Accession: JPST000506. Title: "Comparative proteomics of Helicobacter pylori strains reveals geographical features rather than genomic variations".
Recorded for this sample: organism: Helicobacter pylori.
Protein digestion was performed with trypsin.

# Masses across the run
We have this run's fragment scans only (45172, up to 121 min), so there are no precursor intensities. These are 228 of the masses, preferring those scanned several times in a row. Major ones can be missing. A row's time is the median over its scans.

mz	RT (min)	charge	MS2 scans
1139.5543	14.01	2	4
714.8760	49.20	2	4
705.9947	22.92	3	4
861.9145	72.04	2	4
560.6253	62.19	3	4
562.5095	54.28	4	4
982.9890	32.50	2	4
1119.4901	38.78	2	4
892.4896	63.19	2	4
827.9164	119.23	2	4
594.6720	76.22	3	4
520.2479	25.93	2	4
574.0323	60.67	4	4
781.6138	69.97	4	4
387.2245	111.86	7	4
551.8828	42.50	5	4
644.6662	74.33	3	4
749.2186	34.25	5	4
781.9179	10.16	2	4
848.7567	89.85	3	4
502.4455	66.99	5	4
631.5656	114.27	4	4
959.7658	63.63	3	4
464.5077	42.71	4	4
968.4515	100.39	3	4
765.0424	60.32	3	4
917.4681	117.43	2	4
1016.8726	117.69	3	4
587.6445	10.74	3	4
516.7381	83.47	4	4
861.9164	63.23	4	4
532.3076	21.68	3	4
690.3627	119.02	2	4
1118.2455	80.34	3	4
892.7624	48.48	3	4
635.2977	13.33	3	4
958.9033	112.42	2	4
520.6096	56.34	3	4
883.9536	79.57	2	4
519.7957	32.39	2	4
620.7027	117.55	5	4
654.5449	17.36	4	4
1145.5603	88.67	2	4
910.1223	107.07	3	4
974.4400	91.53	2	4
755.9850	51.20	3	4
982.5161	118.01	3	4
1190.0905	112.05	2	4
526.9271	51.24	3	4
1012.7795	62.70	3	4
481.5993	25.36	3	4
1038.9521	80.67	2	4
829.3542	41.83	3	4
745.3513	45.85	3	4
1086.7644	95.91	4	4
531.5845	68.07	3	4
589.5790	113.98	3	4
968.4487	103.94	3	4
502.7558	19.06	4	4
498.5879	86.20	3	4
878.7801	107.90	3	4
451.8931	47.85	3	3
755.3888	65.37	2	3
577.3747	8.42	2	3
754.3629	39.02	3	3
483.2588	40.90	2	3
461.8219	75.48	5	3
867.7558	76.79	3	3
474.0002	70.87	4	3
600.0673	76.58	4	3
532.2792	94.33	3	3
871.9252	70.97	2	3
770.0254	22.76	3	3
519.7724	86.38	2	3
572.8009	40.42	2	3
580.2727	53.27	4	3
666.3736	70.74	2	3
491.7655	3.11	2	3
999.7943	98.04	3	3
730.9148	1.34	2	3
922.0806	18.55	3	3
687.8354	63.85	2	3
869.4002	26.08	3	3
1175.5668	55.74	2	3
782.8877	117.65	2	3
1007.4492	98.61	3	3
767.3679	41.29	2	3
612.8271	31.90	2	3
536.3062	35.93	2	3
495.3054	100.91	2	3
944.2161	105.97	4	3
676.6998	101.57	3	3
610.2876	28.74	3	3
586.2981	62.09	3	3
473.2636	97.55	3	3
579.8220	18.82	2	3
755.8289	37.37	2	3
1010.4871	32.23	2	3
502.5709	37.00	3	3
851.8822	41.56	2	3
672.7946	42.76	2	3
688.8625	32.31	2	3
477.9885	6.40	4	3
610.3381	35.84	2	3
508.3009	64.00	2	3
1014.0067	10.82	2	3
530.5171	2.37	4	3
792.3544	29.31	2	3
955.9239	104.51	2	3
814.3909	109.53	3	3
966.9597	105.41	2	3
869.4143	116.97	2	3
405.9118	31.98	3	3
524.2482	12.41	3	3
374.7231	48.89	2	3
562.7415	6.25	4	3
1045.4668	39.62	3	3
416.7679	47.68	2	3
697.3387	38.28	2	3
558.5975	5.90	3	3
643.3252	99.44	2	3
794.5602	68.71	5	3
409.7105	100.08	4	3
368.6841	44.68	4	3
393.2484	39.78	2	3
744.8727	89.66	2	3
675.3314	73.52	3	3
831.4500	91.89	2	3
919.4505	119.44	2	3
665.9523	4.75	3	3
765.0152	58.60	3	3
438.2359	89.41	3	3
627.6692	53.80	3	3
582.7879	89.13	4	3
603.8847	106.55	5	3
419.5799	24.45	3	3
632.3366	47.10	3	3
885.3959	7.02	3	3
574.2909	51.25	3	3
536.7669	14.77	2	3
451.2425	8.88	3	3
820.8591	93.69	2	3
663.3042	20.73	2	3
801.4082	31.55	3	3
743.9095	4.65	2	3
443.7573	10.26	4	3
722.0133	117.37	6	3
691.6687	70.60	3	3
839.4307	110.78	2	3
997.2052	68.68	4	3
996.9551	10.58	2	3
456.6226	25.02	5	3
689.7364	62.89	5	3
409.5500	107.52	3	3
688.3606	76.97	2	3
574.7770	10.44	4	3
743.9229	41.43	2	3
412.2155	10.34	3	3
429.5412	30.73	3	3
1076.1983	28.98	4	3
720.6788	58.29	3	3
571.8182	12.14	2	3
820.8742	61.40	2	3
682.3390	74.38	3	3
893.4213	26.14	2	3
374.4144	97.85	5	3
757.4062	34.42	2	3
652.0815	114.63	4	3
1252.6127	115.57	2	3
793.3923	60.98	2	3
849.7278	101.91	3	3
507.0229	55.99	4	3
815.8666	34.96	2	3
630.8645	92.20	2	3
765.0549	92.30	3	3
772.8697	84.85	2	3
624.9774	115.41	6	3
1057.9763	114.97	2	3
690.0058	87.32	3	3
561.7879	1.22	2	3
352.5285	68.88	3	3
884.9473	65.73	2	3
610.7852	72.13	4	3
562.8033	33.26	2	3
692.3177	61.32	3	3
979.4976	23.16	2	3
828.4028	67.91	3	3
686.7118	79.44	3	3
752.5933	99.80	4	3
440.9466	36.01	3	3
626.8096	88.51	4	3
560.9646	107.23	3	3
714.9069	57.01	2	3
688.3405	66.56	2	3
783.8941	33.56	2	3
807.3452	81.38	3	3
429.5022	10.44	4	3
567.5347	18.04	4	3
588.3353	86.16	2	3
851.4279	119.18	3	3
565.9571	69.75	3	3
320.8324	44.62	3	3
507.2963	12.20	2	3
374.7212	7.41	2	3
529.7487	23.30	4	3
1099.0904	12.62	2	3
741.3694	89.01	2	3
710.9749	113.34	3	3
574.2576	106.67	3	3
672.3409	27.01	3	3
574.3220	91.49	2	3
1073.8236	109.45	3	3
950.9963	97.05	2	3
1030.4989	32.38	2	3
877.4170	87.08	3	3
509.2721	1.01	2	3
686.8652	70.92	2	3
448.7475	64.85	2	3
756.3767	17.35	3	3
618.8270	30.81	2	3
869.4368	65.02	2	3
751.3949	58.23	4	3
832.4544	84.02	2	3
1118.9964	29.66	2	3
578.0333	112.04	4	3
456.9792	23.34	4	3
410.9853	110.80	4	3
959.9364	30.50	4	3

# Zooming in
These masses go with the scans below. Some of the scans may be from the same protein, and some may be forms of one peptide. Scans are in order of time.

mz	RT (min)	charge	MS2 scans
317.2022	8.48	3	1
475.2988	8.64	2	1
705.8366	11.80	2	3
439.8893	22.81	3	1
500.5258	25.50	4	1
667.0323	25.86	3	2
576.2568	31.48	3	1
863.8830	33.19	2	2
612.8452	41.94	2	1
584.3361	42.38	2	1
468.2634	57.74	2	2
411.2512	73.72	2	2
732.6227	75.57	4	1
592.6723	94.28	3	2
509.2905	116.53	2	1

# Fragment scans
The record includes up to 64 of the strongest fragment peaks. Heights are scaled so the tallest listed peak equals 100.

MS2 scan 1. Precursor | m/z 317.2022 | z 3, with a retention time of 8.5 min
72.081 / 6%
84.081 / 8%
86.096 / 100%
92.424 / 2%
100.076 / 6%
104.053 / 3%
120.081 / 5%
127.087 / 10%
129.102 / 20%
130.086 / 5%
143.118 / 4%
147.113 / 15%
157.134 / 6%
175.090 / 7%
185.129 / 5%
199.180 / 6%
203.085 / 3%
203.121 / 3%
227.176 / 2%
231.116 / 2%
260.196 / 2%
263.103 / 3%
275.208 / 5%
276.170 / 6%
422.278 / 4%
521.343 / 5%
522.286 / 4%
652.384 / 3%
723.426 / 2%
Assigned peaks: 147.113: y1; 275.208: y2; 422.278: y3; 521.343: y4; 652.384: y5; 723.426: y6; 227.176: b2; 129.102: y1-18; 130.086: y1-17; 199.180: a2; 157.134: internal LA-28; 175.090: internal AM-28; 185.129: internal LA; 203.085: internal AM; 203.121: internal MV-28; 231.116: internal MV; 276.170: internal FK; 72.081: immonium V; 84.081: immonium K-17; 86.096: immonium L/I; 104.053: immonium M; 120.081: immonium F
Peptide: LLAMVFKK (high)

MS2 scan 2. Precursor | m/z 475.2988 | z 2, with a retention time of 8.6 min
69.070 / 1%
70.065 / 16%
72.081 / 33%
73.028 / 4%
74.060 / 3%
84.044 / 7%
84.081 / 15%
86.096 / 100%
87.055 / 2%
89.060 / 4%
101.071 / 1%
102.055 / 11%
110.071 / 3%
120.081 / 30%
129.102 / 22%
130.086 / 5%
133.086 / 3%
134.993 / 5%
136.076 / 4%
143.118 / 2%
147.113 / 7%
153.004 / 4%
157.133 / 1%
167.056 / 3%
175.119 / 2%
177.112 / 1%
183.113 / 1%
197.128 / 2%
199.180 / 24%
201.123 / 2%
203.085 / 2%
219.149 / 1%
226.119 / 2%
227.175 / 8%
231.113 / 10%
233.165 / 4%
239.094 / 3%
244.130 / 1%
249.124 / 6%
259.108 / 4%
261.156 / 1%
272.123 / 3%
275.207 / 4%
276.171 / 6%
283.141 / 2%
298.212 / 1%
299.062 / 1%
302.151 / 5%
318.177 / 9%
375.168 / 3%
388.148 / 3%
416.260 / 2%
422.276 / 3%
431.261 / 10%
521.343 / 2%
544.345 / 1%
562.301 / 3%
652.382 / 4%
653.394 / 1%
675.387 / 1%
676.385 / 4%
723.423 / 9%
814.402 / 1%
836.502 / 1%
Same neutral mass as scan 1, in a different charge state and at about the same time. Recurring here: scan 1's b2, y1, y2, y3, y4, y5 and y6.
Assigned peaks: 147.113: y1; 275.207: y2; 422.276: y3; 521.343: y4; 652.382: y5; 723.423: y6; 836.502: y7; 227.175: b2; 298.212: b3; 675.387: b6; 129.102: y1-18; 130.086: y1-17; 318.177: y5-17^2; 199.180: a2; 203.085: internal AM; 276.171: internal FK; 302.151: internal AMV; 72.081: immonium V; 84.081: immonium K-17; 86.096: immonium L/I; 120.081: immonium F
Peptide: LLAMVFKK (high)

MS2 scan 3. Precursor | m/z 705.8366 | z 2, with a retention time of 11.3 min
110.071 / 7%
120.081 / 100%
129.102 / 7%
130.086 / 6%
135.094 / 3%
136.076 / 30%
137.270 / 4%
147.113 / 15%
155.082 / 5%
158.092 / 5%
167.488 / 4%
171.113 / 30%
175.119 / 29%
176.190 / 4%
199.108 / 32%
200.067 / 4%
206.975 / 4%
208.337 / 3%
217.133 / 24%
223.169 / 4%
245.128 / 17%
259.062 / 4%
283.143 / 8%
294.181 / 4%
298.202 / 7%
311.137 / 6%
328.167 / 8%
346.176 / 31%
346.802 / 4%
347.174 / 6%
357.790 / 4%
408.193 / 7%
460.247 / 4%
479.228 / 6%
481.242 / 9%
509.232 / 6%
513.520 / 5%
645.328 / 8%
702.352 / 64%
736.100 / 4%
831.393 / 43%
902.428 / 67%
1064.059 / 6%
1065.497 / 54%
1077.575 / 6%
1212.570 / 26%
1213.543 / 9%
Assigned peaks: 175.119: y1; 347.174: y3; 460.247: y4; 645.328: y7; 702.352: y8; 831.393: y9; 902.428: y10; 1065.497: y11; 1212.570: y12; 199.108: b2; 346.176: b3; 509.232: b4; 158.092: y1-17; 328.167: b3-18; 171.113: a2; 481.242: a4; 217.133: internal PF-28; 245.128: internal PF; 283.143: internal FY-28; 311.137: internal FY; 408.193: internal PFY; 479.228: internal PFYA; 120.081: immonium F; 136.076: immonium Y
Peptide: TPFYAEGGGAIGDR (high)

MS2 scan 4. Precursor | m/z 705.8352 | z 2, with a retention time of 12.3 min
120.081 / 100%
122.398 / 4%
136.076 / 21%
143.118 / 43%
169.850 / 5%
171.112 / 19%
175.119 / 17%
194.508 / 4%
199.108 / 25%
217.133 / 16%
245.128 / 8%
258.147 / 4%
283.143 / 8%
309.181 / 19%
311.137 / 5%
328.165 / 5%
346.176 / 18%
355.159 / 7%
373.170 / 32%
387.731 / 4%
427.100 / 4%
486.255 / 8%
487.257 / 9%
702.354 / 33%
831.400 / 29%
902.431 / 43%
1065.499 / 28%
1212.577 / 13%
The same precursor as scan 3. The peaks in common include scan 3's b2, b3, y1, y8, y9, y10, y11 and y12.
Assigned peaks: 175.119: y1; 702.354: y8; 831.400: y9; 902.431: y10; 1065.499: y11; 1212.577: y12; 199.108: b2; 346.176: b3; 328.165: b3-18; 171.112: a2; 217.133: internal PF-28; 245.128: internal PF; 283.143: internal FY-28; 311.137: internal FY; 120.081: immonium F; 136.076: immonium Y
Peptide: TPFYAEGGGAIGDR (fairly high)

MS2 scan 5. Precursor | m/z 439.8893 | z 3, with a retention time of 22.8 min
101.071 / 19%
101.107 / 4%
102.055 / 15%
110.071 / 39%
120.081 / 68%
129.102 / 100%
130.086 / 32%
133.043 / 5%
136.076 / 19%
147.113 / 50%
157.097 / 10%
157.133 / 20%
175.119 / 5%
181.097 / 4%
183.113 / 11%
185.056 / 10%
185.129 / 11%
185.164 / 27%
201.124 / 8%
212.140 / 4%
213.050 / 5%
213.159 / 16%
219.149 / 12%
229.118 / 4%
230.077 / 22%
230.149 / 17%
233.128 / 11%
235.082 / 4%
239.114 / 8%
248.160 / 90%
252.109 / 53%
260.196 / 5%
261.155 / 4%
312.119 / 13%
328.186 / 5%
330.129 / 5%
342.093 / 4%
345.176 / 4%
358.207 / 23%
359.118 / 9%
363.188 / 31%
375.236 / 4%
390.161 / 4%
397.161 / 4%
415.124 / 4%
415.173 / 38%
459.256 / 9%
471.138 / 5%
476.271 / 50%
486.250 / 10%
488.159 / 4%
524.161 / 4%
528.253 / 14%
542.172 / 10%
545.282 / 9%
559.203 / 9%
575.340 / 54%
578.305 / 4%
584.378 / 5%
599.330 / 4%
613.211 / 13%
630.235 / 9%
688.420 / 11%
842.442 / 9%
Assigned peaks: 147.113: y1; 248.160: y2; 363.188: y3; 476.271: y4; 575.340: y5; 688.420: y6; 230.077: b2; 359.118: b3; 488.159: b4; 559.203: b5; 630.235: b6; 129.102: y1-18; 130.086: y1-17; 230.149: y2-18; 345.176: y3-18; 213.050: b2-17; 342.093: b3-17; 471.138: b4-17; 542.172: b5-17; 613.211: b6-17; 312.119: internal EEA-18; 328.186: internal VLD; 330.129: internal EEA; 101.107: immonium K; 102.055: immonium E
Peptide: DNEEAALVLDTK (low); alternatively DNEEAAIVLDTK (low)

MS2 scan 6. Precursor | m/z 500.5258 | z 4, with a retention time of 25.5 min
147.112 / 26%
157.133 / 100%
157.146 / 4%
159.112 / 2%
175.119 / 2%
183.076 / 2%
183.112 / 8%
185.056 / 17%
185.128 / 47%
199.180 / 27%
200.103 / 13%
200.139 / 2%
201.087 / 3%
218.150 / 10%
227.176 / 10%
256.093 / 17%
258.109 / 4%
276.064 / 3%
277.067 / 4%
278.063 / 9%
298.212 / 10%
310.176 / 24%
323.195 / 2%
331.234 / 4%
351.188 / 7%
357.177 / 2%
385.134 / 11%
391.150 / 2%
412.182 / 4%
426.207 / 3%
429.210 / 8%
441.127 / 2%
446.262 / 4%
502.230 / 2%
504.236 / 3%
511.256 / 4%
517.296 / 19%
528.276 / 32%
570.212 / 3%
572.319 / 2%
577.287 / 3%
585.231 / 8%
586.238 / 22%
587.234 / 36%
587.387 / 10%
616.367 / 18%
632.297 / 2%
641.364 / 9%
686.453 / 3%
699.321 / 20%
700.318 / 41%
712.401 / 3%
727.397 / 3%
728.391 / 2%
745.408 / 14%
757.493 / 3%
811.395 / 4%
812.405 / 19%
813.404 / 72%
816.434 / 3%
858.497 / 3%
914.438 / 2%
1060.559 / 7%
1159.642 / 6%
Assigned peaks: 147.112: y1; 218.150: y2; 331.234: y3; 858.497: y7; 1060.559: y9; 1159.642: y10; 429.210: b4; 528.276: b5; 641.364: b6; 712.401: b7; 200.139: y2-18; 727.397: y13-18^2; 412.182: b4-17; 511.256: b5-17
Peptide: KGDQVIAQVSDERLEIAK (high)

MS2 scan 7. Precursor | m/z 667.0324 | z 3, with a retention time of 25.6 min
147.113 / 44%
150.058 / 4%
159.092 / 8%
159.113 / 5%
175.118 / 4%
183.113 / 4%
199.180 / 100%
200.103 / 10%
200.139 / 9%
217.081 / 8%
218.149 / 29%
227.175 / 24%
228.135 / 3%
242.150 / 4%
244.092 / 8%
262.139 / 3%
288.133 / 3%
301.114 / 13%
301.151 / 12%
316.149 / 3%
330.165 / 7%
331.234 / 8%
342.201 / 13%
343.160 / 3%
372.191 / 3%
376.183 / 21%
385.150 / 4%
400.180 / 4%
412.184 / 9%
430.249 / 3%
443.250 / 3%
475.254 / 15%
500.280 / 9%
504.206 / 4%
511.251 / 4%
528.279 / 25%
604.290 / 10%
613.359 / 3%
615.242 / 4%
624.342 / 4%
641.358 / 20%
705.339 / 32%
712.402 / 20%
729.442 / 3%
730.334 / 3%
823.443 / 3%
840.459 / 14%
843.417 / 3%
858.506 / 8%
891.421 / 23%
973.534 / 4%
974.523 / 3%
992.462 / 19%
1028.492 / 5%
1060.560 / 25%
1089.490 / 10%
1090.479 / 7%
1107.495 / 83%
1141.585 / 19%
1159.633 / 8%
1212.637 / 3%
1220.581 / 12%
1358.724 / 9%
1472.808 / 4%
Same neutral mass as scan 6, in a different charge state and at about the same time. Shared peaks include scan 6's b6, b7, y1, y2, y3, y7, y9 and y10.
Assigned peaks: 147.113: y1; 218.149: y2; 331.234: y3; 858.506: y7; 973.534: y8; 1060.560: y9; 1159.633: y10; 1358.724: y12; 301.151: b3; 528.279: b5; 641.358: b6; 712.402: b7; 840.459: b8; 1141.585: b11; 200.139: y2-18; 443.250: y4-17; 412.184: b4-17; 511.251: b5-17; 624.342: b6-17; 500.280: a5; 301.114: internal GDQ; 343.160: internal DQV; 400.180: internal GDQV
Peptide: KGDQVIAQVSDERLEIAK (high)

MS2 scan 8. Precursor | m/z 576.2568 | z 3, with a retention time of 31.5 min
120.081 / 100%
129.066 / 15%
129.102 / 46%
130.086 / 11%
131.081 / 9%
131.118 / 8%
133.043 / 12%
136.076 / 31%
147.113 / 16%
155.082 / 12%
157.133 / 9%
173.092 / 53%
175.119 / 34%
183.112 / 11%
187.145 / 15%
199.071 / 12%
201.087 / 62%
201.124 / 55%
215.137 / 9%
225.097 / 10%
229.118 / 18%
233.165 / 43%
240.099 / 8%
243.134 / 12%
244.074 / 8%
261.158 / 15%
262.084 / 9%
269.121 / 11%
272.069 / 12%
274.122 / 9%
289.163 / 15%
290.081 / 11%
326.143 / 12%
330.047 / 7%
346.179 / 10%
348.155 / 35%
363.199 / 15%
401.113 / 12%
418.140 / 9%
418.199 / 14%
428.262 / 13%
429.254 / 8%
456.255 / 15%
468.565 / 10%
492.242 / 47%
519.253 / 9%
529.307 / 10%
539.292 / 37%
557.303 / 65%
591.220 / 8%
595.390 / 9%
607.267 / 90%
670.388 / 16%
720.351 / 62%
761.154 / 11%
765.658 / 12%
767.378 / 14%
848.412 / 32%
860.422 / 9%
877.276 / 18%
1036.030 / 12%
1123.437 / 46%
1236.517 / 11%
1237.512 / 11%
Assigned peaks: 175.119: y1; 363.199: y3; 492.242: y4; 607.267: y5; 720.351: y6; 848.412: y7; 201.087: b2; 348.155: b3; 173.092: a2; 418.140: internal C(cam)EQ; 120.081: immonium F; 133.043: immonium C(cam)
Peptide: AEFIEC(cam)EQLDETSR (high)

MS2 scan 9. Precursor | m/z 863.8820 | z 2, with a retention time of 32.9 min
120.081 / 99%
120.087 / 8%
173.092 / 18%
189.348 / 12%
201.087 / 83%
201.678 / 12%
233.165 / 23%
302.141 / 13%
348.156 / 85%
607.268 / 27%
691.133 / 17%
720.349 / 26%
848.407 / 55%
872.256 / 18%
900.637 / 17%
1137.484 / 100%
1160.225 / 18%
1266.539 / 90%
The same neutral mass as scan 8, at another charge. Recurring here: scan 8's b2, b3, y5, y6 and y7.
Assigned peaks: 607.268: y5; 720.349: y6; 848.407: y7; 1137.484: y9; 1266.539: y10; 201.087: b2; 348.156: b3; 173.092: a2; 120.081: immonium F
Peptide: AEFIEC(cam)EQLDETSR (high)

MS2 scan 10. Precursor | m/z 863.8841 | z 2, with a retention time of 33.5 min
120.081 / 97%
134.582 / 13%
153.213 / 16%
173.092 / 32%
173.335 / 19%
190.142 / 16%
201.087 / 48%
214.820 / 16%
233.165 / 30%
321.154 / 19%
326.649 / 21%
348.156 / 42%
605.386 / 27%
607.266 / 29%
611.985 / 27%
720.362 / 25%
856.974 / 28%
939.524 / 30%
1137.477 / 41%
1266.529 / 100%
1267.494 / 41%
Same precursor as scan 9. Recurring here: scan 9's b2, b3, y5, y6, y9 and y10.
Assigned peaks: 607.266: y5; 720.362: y6; 1137.477: y9; 1266.529: y10; 201.087: b2; 348.156: b3; 173.092: a2; 120.081: immonium F
Peptide: AEFIEC(cam)EQLDETSR (fairly high)

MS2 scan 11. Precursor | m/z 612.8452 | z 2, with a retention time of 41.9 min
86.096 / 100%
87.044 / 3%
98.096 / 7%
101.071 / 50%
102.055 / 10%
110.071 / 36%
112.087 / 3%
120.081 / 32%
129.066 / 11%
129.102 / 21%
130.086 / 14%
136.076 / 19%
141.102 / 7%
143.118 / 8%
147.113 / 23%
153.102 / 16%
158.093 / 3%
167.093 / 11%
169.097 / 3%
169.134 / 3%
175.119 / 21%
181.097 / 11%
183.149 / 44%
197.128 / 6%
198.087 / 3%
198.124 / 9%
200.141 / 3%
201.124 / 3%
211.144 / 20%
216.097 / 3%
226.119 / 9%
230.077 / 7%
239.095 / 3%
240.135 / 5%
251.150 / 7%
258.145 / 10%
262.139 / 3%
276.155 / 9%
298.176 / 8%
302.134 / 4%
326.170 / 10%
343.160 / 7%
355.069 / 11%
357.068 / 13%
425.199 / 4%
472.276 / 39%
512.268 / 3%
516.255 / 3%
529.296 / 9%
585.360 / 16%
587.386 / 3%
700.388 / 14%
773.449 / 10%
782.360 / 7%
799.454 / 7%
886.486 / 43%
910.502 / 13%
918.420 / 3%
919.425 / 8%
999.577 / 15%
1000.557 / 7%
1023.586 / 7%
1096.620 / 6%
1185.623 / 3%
Assigned peaks: 147.113: y1; 276.155: y2; 472.276: y4; 585.360: y5; 700.388: y6; 799.454: y7; 886.486: y8; 999.577: y9; 1096.620: y10; 129.066: b1; 226.119: b2; 129.102: y1-18; 130.086: y1-17; 258.145: y2-18; 101.071: a1; 198.124: a2; 169.134: internal PV-28; 183.149: internal PI-28; 197.128: internal PV; 201.124: internal IS; 211.144: internal PI; 298.176: internal PIS; 302.134: internal SVD; 326.170: internal DLP; 512.268: internal PISVD; 86.096: immonium L/I; 102.055: immonium E
Peptide: (cam)-APISVDLPVEK (fairly high)

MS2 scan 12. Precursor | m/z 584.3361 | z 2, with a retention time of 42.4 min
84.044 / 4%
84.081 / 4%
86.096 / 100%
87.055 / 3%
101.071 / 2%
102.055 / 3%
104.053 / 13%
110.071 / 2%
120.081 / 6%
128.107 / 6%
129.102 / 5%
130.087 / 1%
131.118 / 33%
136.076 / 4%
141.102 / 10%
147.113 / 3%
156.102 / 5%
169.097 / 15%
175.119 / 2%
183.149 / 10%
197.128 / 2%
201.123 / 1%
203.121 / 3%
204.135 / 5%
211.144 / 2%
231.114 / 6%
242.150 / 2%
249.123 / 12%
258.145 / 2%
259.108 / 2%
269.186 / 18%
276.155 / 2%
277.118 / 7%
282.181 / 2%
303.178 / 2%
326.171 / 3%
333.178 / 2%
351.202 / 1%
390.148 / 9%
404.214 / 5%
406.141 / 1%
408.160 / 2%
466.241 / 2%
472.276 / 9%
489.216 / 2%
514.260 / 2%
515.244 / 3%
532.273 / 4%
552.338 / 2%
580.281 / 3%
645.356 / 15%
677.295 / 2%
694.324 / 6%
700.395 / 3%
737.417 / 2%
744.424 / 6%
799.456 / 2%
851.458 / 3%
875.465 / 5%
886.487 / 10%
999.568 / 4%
Compared with scan 11, the neutral mass is about 57.02 Da lighter. The peaks in common include that scan's y1, y2, y4, y7, y8 and y9. Moved by the same mass: that scan's b2 to 169.097.
Assigned peaks: 147.113: y1; 276.155: y2; 472.276: y4; 799.456: y7; 886.487: y8; 999.568: y9; 169.097: b2; 282.181: b3; 129.102: y1-18; 130.087: y1-17; 258.145: y2-18; 351.202: b4-18; 141.102: a2; 183.149: internal PI-28; 197.128: internal PV; 201.123: internal IS; 211.144: internal PI; 326.171: internal DLP; 84.044: immonium E-18; 84.081: immonium K-17; 86.096: immonium L/I; 102.055: immonium E
Peptide: APISVDLPVEK (high)

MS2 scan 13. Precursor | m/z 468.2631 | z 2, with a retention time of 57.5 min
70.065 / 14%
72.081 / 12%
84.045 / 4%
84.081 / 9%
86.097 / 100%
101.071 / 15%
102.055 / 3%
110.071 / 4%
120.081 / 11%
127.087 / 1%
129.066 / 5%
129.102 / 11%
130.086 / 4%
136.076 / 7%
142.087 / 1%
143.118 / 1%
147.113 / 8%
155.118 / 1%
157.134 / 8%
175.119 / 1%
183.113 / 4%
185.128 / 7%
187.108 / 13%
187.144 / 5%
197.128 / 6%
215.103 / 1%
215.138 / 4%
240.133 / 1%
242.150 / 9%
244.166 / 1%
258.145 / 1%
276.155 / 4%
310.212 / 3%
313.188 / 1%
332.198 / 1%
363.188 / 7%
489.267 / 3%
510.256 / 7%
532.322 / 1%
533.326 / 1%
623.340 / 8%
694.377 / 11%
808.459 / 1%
Assigned peaks: 147.113: y1; 276.155: y2; 363.188: y3; 510.256: y4; 623.340: y5; 694.377: y6; 129.066: b2; 242.150: b3; 313.188: b4; 129.102: y1-18; 130.086: y1-17; 258.145: y2-18; 101.071: a2; 157.134: internal AL-28; 185.128: internal AL; 332.198: internal ALF; 84.045: immonium E-18; 84.081: immonium K-17; 86.097: immonium L/I; 102.055: immonium E; 120.081: immonium F
Peptide: GALALFSEK (high)

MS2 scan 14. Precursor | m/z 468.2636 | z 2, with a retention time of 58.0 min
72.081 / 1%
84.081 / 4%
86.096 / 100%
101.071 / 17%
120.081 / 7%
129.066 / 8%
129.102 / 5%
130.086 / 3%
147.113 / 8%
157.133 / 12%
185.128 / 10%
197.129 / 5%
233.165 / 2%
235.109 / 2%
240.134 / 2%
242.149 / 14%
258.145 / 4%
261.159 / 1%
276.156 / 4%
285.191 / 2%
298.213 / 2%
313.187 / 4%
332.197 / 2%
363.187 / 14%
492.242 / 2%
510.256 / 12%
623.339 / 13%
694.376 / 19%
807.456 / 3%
Same precursor as scan 13. Shared peaks include scan 13's b3, b4, y1, y2, y3, y4, y5 and y6.
Assigned peaks: 147.113: y1; 276.156: y2; 363.187: y3; 510.256: y4; 623.339: y5; 694.376: y6; 807.456: y7; 129.066: b2; 242.149: b3; 313.187: b4; 129.102: y1-18; 130.086: y1-17; 258.145: y2-18; 492.242: y4-18; 101.071: a2; 285.191: a4; 157.133: internal AL-28; 185.128: internal AL; 233.165: internal LF-28; 235.109: internal FS; 261.159: internal LF; 298.213: internal LAL; 332.197: internal ALF; 84.081: immonium K-17; 86.096: immonium L/I; 120.081: immonium F
Peptide: GALALFSEK (high)

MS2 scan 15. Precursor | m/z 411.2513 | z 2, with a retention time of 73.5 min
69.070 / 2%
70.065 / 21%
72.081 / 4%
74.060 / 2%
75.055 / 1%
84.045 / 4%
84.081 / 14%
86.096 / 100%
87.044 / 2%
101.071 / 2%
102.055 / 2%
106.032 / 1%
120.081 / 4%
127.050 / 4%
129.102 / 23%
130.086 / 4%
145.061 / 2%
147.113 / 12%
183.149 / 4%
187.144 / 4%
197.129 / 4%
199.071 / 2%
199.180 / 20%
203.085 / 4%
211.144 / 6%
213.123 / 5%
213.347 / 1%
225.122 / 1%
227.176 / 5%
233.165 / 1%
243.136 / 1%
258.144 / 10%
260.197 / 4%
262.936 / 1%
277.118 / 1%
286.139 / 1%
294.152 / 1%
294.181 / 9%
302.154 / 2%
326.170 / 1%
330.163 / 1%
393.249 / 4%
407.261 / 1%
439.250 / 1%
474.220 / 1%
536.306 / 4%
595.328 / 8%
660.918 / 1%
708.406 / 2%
Against scan 2, the neutral mass is about 128.10 Da lighter. The peaks in common include scan 2's b2 and y1. Shifted by that mass: that scan's y3 to 294.181 (y2 here), y4 to 393.249 (y3 here), y6 to 595.328 (y5 here), y7 to 708.406 (y6 here).
Assigned peaks: 147.113: y1; 294.181: y2; 393.249: y3; 595.328: y5; 708.406: y6; 227.176: b2; 129.102: y1-18; 130.086: y1-17; 199.180: a2; 203.085: internal AM; 302.154: internal AMV; 72.081: immonium V; 84.081: immonium K-17; 86.096: immonium L/I; 120.081: immonium F
Peptide: LLAMVFK (fairly high)

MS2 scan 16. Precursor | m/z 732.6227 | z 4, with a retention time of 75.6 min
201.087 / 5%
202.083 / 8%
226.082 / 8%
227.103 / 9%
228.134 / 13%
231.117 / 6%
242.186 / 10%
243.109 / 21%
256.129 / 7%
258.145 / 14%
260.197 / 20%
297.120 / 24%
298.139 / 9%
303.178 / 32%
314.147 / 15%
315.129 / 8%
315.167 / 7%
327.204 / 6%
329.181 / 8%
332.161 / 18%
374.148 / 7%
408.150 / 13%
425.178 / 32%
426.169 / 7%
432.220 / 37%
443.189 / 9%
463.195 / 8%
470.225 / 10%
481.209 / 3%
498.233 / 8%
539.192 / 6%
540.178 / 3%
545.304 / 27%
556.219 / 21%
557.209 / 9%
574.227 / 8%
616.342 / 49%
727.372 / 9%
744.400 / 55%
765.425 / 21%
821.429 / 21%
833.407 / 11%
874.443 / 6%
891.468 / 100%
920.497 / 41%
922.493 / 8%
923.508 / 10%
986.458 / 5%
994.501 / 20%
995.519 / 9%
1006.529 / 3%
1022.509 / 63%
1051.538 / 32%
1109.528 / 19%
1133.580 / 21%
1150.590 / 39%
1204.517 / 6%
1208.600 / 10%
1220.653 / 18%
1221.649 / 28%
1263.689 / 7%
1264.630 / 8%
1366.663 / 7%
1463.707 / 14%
Assigned peaks: 260.197: y2; 765.425: y6; 994.501: y8; 1109.528: y9; 1208.600: y10; 1366.663: y12; 1463.707: y13; 258.145: b3; 329.181: b4; 821.429: b8; 920.497: b9; 1051.538: b10; 1263.689: b12; 242.186: y2-18; 432.220: y7-17^2; 1133.580: b11-17; 256.129: internal PGT; 315.167: internal LNS; 327.204: internal VLN; 470.225: internal PGTVD
Peptide: SGLALNHQVMVLNSPGTVDNDYRGEIK (high)
Likely also present: EANQMFQALEQR (2+, m/z 732.85): 201.087: b2; 303.178: y2; 315.129: b3; 443.189: b4; 545.304: y4; 574.227: b5; 616.342: y5; 744.400: y6; 891.468: y7; 1022.509: y8

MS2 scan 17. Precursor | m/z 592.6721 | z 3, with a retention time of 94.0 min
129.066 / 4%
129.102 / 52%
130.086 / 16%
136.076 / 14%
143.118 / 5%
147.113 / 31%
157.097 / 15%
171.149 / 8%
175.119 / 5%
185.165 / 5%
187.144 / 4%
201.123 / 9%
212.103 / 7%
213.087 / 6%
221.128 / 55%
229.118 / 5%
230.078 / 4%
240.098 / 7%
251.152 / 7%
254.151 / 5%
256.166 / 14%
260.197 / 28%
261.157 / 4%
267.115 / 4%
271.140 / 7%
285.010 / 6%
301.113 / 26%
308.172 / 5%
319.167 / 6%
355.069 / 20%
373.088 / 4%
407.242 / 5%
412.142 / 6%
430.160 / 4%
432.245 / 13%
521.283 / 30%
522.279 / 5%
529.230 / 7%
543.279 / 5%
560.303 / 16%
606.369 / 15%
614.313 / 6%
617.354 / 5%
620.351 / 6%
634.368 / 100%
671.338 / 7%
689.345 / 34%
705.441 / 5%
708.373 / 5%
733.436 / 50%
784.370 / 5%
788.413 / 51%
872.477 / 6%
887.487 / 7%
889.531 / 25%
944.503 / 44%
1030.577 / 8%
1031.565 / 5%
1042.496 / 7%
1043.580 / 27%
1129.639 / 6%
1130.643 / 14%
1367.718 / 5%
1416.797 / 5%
Assigned peaks: 147.113: y1; 260.197: y2; 432.245: y4; 560.303: y5; 689.345: y6; 788.413: y7; 887.487: y8; 944.503: y9; 1043.580: y10; 251.152: b2; 308.172: b3; 407.242: b4; 521.283: b5; 634.368: b6; 733.436: b7; 889.531: b9; 129.102: y1-18; 130.086: y1-17; 543.279: y5-17; 671.338: y6-18; 606.369: a6; 705.441: a7; 157.097: internal GV; 201.123: internal VE-28; 229.118: internal VE; 256.166: internal VVG; 271.140: internal GVN; 301.113: internal QGD; 430.160: internal EQGD
Peptide: IHGVNLVVGVVEQGDIK (high)

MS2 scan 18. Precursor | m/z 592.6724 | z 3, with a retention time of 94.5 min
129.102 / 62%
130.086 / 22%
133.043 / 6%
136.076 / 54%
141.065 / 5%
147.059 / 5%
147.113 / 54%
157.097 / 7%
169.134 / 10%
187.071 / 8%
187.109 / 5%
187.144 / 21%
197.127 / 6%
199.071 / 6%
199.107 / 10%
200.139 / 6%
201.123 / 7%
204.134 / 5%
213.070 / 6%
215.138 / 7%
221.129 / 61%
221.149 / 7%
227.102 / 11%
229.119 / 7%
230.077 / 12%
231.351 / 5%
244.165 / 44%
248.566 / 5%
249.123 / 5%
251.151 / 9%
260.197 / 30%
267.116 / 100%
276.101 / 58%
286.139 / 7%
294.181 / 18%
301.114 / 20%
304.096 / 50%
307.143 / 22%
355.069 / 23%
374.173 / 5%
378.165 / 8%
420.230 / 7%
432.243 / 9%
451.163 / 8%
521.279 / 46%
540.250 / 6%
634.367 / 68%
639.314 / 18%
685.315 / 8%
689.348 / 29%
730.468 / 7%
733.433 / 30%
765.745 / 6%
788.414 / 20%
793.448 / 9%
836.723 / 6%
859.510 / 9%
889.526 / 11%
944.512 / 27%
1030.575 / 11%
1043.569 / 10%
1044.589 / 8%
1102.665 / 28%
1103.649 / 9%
The same precursor as scan 17. Recurring here: that scan's b9, y1, y2, y4, y6, y7, y9 and y10.
Assigned peaks: 147.113: y1; 260.197: y2; 432.243: y4; 689.348: y6; 788.414: y7; 944.512: y9; 1043.569: y10; 251.151: b2; 521.279: b5; 634.367: b6; 733.433: b7; 889.526: b9; 129.102: y1-18; 130.086: y1-17; 286.139: internal GDI; 301.114: internal QGD
Peptide: IHGVNLVVGVVEQGDIK (high)

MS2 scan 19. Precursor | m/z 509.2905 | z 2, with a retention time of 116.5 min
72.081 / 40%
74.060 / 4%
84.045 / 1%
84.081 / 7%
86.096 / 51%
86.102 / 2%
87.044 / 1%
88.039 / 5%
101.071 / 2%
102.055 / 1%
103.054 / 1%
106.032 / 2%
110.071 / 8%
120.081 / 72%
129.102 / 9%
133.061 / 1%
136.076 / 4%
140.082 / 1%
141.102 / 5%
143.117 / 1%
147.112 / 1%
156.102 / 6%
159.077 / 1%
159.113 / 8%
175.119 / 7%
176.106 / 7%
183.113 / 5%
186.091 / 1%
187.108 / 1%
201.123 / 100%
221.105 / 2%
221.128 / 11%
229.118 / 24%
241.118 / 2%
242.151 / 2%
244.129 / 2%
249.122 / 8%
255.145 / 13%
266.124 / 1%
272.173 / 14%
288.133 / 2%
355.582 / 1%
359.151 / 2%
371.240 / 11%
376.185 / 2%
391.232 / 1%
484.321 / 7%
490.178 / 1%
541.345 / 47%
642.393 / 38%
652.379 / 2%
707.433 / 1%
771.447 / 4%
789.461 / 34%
Assigned peaks: 175.119: y1; 272.173: y2; 371.240: y3; 484.321: y4; 541.345: y5; 642.393: y6; 789.461: y7; 229.118: b2; 376.185: b3; 255.145: y2-17; 771.447: y7-18; 88.039: a1; 201.123: a2; 159.077: internal TG; 221.128: internal FT-28; 249.122: internal FT; 72.081: immonium V; 74.060: immonium T; 86.096: immonium L/I; 120.081: immonium F
Peptide: DIFTGIVPR (high)

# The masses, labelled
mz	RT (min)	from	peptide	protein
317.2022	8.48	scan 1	LLAMVFKK	alaS
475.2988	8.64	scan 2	LLAMVFKK	alaS
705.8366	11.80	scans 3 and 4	TPFYAEGGGAIGDR	alaS
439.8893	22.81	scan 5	DNEEAALVLDTK (I or L uncertain)	a variant or close relative of alaS
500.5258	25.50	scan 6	KGDQVIAQVSDERLEIAK	a variant or close relative of alaS
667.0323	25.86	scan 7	KGDQVIAQVSDERLEIAK	a variant or close relative of alaS
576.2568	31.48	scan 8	AEFIEC(cam)EQLDETSR	dut
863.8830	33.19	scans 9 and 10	AEFIEC(cam)EQLDETSR	dut
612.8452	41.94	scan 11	(cam)-APISVDLPVEK	a variant or close relative of alaS
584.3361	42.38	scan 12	APISVDLPVEK	a variant or close relative of alaS
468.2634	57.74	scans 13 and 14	GALALFSEK	alaS
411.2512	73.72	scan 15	LLAMVFK	alaS
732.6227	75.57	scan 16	SGLALNHQVMVLNSPGTVDNDYRGEIK	dut
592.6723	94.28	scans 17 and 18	IHGVNLVVGVVEQGDIK	alaS
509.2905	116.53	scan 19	DIFTGIVPR	alaS

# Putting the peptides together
- Scans 1, 2, 3, 4, 5, 6, 7, 11, 12, 13, 14, 15, 17, 18 and 19: 9 peptides of Alanine--tRNA ligase (alaS, P56452) or of its close relatives.
- Scans 8, 9, 10 and 16: 2 peptides of Deoxyuridine 5'-triphosphate nucleotidohydrolase (dut, O25536). These scans cover residues 63-89 and 119-132 of its 145 residues.